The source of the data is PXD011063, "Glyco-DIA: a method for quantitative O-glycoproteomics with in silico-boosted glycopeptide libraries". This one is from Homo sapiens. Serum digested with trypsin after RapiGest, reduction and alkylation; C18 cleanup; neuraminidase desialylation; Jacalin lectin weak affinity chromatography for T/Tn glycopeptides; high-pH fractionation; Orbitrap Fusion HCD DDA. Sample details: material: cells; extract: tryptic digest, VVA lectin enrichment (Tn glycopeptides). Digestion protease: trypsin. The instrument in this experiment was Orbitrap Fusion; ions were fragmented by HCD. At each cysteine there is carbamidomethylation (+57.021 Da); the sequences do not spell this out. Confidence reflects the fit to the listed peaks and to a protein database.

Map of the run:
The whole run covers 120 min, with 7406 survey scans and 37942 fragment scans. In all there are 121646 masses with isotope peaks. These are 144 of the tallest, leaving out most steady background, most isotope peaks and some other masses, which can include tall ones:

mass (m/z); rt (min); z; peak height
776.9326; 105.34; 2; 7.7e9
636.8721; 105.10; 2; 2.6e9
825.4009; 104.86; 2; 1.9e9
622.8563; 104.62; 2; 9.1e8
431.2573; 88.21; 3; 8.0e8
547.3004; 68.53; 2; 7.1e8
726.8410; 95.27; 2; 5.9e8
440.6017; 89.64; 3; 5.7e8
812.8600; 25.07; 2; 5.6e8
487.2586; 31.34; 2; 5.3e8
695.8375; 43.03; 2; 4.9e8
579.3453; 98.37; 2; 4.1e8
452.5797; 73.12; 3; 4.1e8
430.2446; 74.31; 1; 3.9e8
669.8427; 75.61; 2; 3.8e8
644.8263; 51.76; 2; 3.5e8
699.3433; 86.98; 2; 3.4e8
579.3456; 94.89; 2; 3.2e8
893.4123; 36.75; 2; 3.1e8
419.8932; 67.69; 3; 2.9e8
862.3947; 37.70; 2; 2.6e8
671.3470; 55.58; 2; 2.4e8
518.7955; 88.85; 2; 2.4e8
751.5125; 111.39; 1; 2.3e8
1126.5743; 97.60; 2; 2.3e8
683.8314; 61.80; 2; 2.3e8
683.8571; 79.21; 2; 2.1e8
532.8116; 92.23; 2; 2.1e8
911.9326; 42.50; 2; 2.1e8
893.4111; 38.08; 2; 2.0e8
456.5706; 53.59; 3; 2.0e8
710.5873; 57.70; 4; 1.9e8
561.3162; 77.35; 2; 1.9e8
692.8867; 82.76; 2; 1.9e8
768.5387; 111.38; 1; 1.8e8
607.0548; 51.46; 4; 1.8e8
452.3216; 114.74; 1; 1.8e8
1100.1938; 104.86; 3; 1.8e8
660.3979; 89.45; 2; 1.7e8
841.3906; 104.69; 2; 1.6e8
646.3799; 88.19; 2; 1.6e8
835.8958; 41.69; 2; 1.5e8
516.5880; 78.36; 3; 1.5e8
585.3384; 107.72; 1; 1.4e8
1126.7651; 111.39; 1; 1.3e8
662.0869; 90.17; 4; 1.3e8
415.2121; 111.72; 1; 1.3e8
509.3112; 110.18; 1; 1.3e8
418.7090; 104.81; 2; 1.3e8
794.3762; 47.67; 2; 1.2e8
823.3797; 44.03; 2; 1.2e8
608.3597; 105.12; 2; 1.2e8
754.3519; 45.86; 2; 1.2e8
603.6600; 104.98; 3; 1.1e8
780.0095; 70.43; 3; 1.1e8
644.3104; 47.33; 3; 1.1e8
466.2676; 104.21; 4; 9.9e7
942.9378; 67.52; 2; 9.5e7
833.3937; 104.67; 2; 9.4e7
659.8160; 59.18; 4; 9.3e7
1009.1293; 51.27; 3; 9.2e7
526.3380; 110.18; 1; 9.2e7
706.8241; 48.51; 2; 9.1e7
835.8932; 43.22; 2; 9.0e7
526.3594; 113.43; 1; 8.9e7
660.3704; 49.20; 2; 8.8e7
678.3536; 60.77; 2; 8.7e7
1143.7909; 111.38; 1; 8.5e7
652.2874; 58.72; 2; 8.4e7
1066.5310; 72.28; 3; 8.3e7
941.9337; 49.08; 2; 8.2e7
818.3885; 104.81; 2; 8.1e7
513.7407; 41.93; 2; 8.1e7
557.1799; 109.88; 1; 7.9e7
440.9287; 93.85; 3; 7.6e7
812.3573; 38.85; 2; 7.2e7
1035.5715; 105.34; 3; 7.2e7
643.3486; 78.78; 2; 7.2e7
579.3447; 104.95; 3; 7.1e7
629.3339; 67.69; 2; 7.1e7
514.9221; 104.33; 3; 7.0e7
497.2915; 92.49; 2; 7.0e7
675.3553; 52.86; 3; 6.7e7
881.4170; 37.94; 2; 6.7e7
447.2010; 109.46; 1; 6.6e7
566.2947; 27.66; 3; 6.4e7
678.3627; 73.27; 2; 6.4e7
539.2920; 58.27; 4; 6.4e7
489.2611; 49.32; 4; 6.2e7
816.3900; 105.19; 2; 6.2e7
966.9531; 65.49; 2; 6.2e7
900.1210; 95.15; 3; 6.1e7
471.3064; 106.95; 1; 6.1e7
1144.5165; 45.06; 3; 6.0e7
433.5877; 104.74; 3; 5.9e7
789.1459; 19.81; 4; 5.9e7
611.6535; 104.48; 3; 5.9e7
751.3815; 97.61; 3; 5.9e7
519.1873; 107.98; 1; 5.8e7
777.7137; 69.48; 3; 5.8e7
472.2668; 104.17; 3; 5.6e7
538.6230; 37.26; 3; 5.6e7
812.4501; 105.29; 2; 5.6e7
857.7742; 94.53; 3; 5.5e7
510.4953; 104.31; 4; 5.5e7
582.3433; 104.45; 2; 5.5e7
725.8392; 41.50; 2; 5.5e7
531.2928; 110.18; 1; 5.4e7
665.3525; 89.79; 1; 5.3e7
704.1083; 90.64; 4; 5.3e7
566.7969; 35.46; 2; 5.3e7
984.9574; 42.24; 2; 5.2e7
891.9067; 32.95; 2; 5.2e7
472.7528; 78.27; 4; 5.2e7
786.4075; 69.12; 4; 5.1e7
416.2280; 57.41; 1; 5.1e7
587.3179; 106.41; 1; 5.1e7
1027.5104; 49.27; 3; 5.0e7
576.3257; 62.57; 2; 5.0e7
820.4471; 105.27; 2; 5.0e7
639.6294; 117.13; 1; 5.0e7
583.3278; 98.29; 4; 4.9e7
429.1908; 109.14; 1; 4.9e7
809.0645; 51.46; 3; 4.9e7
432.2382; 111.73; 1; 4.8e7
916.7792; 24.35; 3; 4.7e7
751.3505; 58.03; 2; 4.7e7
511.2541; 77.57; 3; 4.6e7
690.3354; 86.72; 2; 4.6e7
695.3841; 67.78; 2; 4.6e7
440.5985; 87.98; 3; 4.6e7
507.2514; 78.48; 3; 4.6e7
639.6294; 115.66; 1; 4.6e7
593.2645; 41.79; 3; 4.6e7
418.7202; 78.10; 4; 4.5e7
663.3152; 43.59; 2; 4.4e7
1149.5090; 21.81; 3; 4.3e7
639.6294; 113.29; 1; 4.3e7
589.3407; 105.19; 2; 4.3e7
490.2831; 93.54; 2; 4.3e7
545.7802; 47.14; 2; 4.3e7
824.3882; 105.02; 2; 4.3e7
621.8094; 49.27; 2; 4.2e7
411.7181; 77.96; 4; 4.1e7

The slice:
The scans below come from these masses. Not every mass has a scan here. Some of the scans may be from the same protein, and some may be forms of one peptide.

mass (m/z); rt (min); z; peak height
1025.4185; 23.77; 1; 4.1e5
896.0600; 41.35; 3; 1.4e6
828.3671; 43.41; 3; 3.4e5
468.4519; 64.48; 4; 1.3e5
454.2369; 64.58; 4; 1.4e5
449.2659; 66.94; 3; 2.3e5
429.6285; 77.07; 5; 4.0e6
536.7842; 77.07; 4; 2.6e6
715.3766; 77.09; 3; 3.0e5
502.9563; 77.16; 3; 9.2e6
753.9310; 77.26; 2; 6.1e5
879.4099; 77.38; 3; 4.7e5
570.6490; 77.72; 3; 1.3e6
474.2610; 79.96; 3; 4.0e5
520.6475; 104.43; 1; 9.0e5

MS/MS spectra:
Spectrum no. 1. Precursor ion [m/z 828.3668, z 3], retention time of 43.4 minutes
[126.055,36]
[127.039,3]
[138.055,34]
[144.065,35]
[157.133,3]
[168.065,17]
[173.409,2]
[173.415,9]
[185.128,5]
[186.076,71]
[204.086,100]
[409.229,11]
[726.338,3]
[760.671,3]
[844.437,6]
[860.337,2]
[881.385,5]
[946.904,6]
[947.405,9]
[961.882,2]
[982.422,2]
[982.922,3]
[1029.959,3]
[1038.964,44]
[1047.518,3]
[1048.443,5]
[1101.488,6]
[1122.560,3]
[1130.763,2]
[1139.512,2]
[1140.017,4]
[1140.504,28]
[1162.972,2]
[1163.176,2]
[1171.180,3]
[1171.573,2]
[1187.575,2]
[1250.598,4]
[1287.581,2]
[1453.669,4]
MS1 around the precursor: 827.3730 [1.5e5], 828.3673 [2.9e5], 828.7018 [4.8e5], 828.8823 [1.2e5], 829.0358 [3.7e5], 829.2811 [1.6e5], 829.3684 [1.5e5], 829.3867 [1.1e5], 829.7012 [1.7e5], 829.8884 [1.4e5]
Peak labels: no ion series assigned
Match: unknown

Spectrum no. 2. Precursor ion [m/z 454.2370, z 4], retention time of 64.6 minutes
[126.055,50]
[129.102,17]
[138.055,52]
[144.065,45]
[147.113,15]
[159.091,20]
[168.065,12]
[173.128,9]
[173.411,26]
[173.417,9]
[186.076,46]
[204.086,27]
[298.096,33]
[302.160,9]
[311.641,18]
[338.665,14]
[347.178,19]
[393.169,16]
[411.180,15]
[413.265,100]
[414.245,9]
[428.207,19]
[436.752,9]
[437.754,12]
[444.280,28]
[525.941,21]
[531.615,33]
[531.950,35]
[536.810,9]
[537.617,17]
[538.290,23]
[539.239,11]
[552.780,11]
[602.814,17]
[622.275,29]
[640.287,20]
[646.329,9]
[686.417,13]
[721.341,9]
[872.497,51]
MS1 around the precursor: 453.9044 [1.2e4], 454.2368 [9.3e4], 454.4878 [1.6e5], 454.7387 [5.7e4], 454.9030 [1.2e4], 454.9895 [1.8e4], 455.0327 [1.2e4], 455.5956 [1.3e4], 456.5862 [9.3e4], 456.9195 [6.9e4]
Peak labels:
147.113 → y1 +K
444.280 → y4 +PTV
686.417 → y6 +NK
872.497 → y7 +W
436.752 → y7 2+
536.810 → y9 2+ +TV
298.096 → b2 +HC
411.180 → b3 +L
539.239 → b4 +Q
640.287 → b5 +T
129.102 → y1-H2O
393.169 → b3-H2O
622.275 → b5-H2O
311.641 → b5-H2O 2+
721.341 → b6-H2O
138.055 → ox HexNAc fragment
144.065 → ox HexNAc fragment
168.065 → ox HexNAc-2H2O
186.076 → ox HexNAc-H2O
204.086 → ox HexNAc
537.617 → Y0 3+
159.091 → W immonium
Match: HCLQTVWNKPTVK with O-linked sugar of composition HexNAc1 (+203.079 Da); the site is not settled - very likely, 90%

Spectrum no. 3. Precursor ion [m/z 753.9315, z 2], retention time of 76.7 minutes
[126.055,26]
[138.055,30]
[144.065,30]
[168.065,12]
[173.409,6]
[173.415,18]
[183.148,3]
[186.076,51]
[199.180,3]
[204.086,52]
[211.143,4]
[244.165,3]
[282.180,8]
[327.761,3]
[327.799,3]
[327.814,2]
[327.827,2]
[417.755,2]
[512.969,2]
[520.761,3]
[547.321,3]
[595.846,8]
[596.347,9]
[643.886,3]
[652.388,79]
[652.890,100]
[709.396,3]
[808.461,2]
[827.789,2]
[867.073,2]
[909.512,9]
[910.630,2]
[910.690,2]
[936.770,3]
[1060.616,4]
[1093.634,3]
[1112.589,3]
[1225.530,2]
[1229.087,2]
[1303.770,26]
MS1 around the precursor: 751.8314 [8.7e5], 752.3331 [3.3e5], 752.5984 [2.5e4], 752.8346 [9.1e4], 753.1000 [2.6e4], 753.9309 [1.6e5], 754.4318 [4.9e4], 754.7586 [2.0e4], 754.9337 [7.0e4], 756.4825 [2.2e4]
Peak labels:
244.165 → y2 +PK
709.396 → y6
808.461 → y7 +V
909.512 → y8 +T
1093.634 → y10 +AL
547.321 → y10 2+
595.846 → y11 2+ +P
211.143 → b2 +LP
282.180 → b3 +A
1060.616 → b10
183.148 → a2
138.055 → ox HexNAc fragment
144.065 → ox HexNAc fragment
168.065 → ox HexNAc-2H2O
186.076 → ox HexNAc-H2O
204.086 → ox HexNAc
652.388 → Y0 2+
1303.770 → Y0
596.347 → y11 2+ isotope
652.890 → Y0 2+ isotope
Match: LPALTVHVTQPK, carrying O-linked sugar of composition HexNAc1 (+203.079 Da) at an undetermined site - very likely, 90%

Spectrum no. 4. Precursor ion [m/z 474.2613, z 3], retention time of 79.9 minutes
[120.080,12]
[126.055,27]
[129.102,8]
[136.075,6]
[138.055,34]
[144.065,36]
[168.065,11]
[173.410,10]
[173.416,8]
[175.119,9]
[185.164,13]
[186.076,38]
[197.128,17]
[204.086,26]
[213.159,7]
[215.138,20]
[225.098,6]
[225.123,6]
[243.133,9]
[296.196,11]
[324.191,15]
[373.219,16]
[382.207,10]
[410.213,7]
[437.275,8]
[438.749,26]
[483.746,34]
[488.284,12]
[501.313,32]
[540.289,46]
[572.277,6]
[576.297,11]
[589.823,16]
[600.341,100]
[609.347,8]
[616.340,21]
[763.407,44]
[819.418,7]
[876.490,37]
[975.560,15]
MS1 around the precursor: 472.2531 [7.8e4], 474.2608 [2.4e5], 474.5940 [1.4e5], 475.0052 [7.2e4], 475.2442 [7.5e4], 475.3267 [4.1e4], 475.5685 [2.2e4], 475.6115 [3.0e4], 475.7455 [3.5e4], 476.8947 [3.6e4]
Peak labels:
175.119 → y1 +R
373.219 → y3 +PT
501.313 → y4 +K
616.340 → y5 +D
763.407 → y6 +F
382.207 → y6 2+
876.490 → y7 +L
438.749 → y7 2+
975.560 → y8 +V
488.284 → y8 2+
243.133 → b2 +EI
225.123 → b2-H2O
324.191 → b3-H2O
437.275 → b4-H2O
215.138 → a2
138.055 → ox HexNAc fragment
144.065 → ox HexNAc fragment
168.065 → ox HexNAc-2H2O
186.076 → ox HexNAc-H2O
204.086 → ox HexNAc
609.347 → Y0 2+
185.164 → internal IV-CO
213.159 → internal IV
120.080 → F immonium
Match: EIVLFDKPT[Glycan:O-HexNAc1]R - very likely, 90%

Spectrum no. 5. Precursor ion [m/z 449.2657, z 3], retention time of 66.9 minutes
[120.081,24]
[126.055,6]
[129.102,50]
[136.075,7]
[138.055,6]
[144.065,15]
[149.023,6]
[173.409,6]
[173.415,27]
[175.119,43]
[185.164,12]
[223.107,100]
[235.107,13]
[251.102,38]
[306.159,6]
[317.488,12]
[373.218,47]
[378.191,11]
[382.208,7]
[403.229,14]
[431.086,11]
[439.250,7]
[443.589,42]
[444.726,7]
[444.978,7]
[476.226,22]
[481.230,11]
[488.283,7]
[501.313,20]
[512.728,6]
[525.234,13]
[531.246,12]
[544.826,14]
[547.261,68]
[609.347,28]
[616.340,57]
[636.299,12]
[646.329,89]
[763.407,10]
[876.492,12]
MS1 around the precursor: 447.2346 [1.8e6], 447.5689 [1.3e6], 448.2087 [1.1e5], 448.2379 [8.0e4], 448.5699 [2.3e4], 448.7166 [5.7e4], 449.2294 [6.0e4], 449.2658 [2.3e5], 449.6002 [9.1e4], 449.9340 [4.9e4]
Peak labels:
175.119 → y1 +R
373.218 → y3 +PT
501.313 → y4 +K
616.340 → y5 +D
763.407 → y6 +F
382.208 → y6 2+
876.492 → y7 +L
488.283 → y8 2+ +V
544.826 → y9 2+ +I
609.347 → y10 2+ +E
443.589 → parent-NH3 3+
120.081 → F immonium
Match: KEIVLFDKPTR - near certain, 99%

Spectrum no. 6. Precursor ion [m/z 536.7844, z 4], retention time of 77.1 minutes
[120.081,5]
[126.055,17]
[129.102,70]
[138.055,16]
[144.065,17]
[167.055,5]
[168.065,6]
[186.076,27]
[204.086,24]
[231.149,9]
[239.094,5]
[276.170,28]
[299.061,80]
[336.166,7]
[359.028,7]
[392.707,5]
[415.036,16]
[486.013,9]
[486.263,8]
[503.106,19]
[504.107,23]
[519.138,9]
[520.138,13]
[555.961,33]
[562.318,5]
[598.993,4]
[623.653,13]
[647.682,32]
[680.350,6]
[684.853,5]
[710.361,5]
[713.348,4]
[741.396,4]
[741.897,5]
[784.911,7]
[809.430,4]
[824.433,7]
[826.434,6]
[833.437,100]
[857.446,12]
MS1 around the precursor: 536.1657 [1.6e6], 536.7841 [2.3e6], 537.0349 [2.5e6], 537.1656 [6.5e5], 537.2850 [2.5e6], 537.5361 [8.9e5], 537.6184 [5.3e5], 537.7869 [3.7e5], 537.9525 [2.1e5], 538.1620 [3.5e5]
Peak labels: no ion series assigned
Match: unassigned

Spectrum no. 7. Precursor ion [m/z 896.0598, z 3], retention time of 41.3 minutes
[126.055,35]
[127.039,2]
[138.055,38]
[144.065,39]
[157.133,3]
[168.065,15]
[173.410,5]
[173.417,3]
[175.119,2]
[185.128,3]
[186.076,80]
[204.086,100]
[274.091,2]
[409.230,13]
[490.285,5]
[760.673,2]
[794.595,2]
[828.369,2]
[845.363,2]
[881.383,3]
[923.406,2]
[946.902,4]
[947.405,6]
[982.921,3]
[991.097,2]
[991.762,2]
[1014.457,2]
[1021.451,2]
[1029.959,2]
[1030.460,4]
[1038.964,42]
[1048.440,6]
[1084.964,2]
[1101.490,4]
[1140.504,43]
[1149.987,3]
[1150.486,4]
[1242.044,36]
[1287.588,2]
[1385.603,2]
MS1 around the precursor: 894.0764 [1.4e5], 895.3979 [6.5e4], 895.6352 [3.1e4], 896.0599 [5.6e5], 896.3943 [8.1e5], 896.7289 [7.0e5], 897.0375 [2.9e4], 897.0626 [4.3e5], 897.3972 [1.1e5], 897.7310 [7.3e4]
Peak labels:
175.119 → y1 +R
409.230 → y3 +PH
1014.457 → y9
1101.490 → y10 +S
1287.588 → y12 +SV
881.383 → y17 2+
946.902 → y18 2+ +M
185.128 → b2 +LA
157.133 → a2
138.055 → ox HexNAc fragment
144.065 → ox HexNAc fragment
168.065 → ox HexNAc-2H2O
186.076 → ox HexNAc-H2O
204.086 → ox HexNAc
760.673 → Y1 3+
1038.964 → Y0 2+
1140.504 → Y1 2+
947.405 → y18 2+ isotope
Match: LAMGSDSQSVSSSSTQDPHR and O-linked sugar of composition HexNAc3 (+609.238 Da), position not fixed by the fragments - very likely, 90%

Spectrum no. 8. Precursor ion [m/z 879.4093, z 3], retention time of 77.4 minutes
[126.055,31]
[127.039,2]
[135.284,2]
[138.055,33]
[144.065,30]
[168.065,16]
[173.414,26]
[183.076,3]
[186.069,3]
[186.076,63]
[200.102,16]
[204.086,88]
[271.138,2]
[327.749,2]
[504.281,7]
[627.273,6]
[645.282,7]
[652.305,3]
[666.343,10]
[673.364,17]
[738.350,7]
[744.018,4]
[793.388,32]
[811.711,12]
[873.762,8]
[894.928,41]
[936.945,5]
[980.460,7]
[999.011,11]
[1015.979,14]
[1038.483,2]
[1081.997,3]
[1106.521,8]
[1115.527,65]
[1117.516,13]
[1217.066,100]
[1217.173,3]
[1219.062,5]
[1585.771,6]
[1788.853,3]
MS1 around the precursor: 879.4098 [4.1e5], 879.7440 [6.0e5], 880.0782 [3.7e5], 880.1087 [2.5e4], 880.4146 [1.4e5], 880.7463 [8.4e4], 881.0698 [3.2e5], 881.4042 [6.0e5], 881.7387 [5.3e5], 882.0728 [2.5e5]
Peak labels: no ion series assigned
Match: no confident match

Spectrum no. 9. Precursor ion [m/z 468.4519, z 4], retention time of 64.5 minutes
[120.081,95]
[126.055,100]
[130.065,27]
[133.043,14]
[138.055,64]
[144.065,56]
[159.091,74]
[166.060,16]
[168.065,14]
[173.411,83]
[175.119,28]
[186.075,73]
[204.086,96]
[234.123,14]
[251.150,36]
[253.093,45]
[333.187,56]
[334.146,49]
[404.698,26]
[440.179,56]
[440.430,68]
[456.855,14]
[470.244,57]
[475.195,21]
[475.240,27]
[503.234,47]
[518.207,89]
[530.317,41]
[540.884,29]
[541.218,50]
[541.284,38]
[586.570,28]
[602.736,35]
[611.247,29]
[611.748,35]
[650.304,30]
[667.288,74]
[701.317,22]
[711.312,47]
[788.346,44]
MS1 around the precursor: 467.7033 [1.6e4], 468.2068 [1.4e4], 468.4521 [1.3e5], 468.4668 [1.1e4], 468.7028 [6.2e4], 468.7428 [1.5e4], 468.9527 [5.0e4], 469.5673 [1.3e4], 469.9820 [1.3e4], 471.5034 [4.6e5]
Peak labels:
175.119 → y1 +R
333.187 → y3 +SA
470.244 → y4 +H
541.284 → y5 +A
701.317 → y6 +C
788.346 → y7 +S
518.207 → y9 2+ +SC
611.247 → y10 2+ +W
456.855 → y11 3+ +F
540.884 → y13 3+ +DH
586.570 → y14 3+ +H
440.179 → y14 4+
251.150 → b2 +LH
503.234 → b4 +DH
650.304 → b5 +F
602.736 → y10-NH3 2+
475.240 → a4
253.093 → internal HD
120.081 → F immonium
133.043 → C(cam) immonium
159.091 → W immonium
440.430 → y14 4+ isotope
541.218 → y13 3+ isotope
611.748 → y10 2+ isotope
Match: LHDHFWSCSCAHSAR - near certain, 99%

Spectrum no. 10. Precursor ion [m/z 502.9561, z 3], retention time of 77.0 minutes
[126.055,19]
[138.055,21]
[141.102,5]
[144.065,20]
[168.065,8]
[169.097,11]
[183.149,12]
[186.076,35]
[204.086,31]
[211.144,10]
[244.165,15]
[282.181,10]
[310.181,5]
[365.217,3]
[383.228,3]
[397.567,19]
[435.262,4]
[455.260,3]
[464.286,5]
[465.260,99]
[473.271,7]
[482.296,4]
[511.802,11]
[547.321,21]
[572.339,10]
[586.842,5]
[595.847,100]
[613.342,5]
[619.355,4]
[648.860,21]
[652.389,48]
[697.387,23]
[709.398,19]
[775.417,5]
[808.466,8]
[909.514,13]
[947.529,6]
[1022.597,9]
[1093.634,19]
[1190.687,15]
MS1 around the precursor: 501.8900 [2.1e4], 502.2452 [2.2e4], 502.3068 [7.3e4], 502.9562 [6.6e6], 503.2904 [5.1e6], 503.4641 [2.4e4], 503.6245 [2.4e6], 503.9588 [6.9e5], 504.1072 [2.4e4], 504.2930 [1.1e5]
Peak labels:
244.165 → y2 +PK
473.271 → y4 +TQ
572.339 → y5 +V
709.398 → y6 +H
808.466 → y7 +V
909.514 → y8 +T
455.260 → y8 2+
1022.597 → y9 +L
511.802 → y9 2+
1093.634 → y10 +A
547.321 → y10 2+
365.217 → y10 3+
1190.687 → y11 +P
595.847 → y11 2+
397.567 → y11 3+
211.144 → b2 +LP
282.181 → b3 +A
586.842 → y11-H2O 2+
183.149 → a2
138.055 → ox HexNAc fragment
144.065 → ox HexNAc fragment
168.065 → ox HexNAc-2H2O
186.076 → ox HexNAc-H2O
204.086 → ox HexNAc
435.262 → Y0 3+
652.389 → Y0 2+
141.102 → internal PA-CO
169.097 → internal PA
383.228 → internal PALT
482.296 → internal PALTV
619.355 → internal PALTVH
Match: LPALTVHVTQPK plus O-linked sugar of composition HexNAc1 (+203.079 Da), site not determined - very likely, 90%

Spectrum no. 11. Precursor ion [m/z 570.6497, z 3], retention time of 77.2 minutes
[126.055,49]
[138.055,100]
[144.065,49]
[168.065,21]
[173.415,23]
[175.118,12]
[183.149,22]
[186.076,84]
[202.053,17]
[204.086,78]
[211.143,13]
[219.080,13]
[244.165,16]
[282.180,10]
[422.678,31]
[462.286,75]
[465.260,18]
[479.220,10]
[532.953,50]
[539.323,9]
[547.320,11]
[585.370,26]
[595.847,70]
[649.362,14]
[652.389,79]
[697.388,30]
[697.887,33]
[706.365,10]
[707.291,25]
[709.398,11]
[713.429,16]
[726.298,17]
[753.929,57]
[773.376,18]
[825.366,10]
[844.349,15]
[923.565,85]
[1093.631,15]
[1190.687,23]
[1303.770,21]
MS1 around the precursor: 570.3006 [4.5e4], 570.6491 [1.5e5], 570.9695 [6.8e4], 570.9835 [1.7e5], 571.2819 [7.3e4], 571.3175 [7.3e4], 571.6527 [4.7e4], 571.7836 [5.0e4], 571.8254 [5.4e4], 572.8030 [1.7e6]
Peak labels:
244.165 → y2 +PK
709.398 → y6
1093.631 → y10
547.320 → y10 2+
1190.687 → y11 +P
595.847 → y11 2+
211.143 → b2 +LP
282.180 → b3 +A
183.149 → a2
138.055 → ox HexNAc fragment
144.065 → ox HexNAc fragment
168.065 → ox HexNAc-2H2O
186.076 → ox HexNAc-H2O
204.086 → ox HexNAc
652.389 → Y0 2+
753.929 → Y1 2+
1303.770 → Y0
Match: LPALTVHVTQPK plus O-linked sugar of composition HexNAc2 (+406.159 Da), site not determined - very likely, 90%

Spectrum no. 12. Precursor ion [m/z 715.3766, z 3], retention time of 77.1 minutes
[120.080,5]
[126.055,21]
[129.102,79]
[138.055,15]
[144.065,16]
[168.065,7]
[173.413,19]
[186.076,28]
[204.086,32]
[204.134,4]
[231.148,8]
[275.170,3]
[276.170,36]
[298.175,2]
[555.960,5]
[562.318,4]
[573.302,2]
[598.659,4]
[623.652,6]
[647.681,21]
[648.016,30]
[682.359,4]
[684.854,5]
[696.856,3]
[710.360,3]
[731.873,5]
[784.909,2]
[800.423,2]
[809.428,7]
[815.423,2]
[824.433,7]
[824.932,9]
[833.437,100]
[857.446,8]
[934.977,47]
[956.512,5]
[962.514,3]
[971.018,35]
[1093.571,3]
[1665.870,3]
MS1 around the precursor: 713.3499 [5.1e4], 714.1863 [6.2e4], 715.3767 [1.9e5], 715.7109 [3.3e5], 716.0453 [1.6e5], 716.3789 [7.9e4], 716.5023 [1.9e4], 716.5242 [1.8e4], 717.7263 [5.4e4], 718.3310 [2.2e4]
Peak labels:
204.134 → y2 +GK
275.170 → y3 +A
562.318 → y6 +SSL
800.423 → y8 +TH
857.446 → y9 +G
956.512 → y10 +V
1093.571 → y11 +H
684.854 → y13 2+ +FQ
784.909 → y15 2+ +SL
1665.870 → y16 +P
833.437 → y16 2+
555.960 → y16 3+
598.659 → y17 3+ +K
276.170 → b2 +FK
129.102 → y1-H2O
824.433 → y16-H2O 2+
824.932 → b15-H2O 2+
138.055 → ox HexNAc fragment
144.065 → ox HexNAc fragment
168.065 → ox HexNAc-2H2O
186.076 → ox HexNAc-H2O
204.086 → ox HexNAc
647.681 → Y0 3+
971.018 → Y0 2+
298.175 → internal PSL
573.302 → internal PSLFQ
710.360 → internal PSLFQH
120.080 → F immonium
648.016 → Y0 3+ isotope
Match: FKPSLFQHVGTHSSLAGK and O-linked sugar of composition HexNAc1 (+203.079 Da), position not fixed by the fragments - very likely, 90%

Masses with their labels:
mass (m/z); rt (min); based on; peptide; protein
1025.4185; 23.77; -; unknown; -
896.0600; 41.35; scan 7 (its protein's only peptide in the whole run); LAMGSDSQSVSSSSTQDPHR, carrying O-linked sugar of composition HexNAc3 (+609.238 Da) at an undetermined site; ST6GAL1 (rests on one peptide)
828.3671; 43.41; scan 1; unknown; -
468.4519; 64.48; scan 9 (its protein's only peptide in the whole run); LHDHFWSCSCAHSAR; INSIG1 (rests on one peptide)
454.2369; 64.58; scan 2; HCLQTVWNKPTVK with O-linked sugar of composition HexNAc1 (+203.079 Da) (unlocalised); PSAP
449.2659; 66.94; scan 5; KEIVLFDKPTR; DIPK1A
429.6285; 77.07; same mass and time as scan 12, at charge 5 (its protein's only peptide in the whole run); FKPSLFQHVGTHSSLAGK and O-linked sugar of composition HexNAc1 (+203.079 Da), position not fixed by the fragments; MGAT4B (rests on one peptide)
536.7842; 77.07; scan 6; unknown; -
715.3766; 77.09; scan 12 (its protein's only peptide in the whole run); FKPSLFQHVGTHSSLAGK, carrying O-linked sugar of composition HexNAc1 (+203.079 Da) at an undetermined site; MGAT4B (rests on one peptide)
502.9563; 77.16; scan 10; LPALTVHVTQPK + O-linked sugar of composition HexNAc1 (+203.079 Da) (site open); PSAP
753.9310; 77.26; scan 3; LPALTVHVTQPK with O-linked sugar of composition HexNAc1 (+203.079 Da); the site is not settled; PSAP
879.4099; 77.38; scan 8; unknown; -
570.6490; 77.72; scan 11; LPALTVHVTQPK, carrying O-linked sugar of composition HexNAc2 (+406.159 Da) at an undetermined site; PSAP
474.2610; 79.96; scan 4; EIVLFDKPT[Glycan:O-HexNAc1]R; DIPK1A (or a close relative)
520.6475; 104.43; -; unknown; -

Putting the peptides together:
- Scans 2, 3, 10 and 11: 2 peptides of Prosaposin (PSAP, P07602). These scans cover residues 47-59 and 393-404 of its 524 residues.
- Scans 4 and 5: 2 peptides of Divergent protein kinase domain 1A (DIPK1A, Q5T7M9). These scans cover residues 132-142 of its 428 residues. 1 of the peptides could also come from a close relative.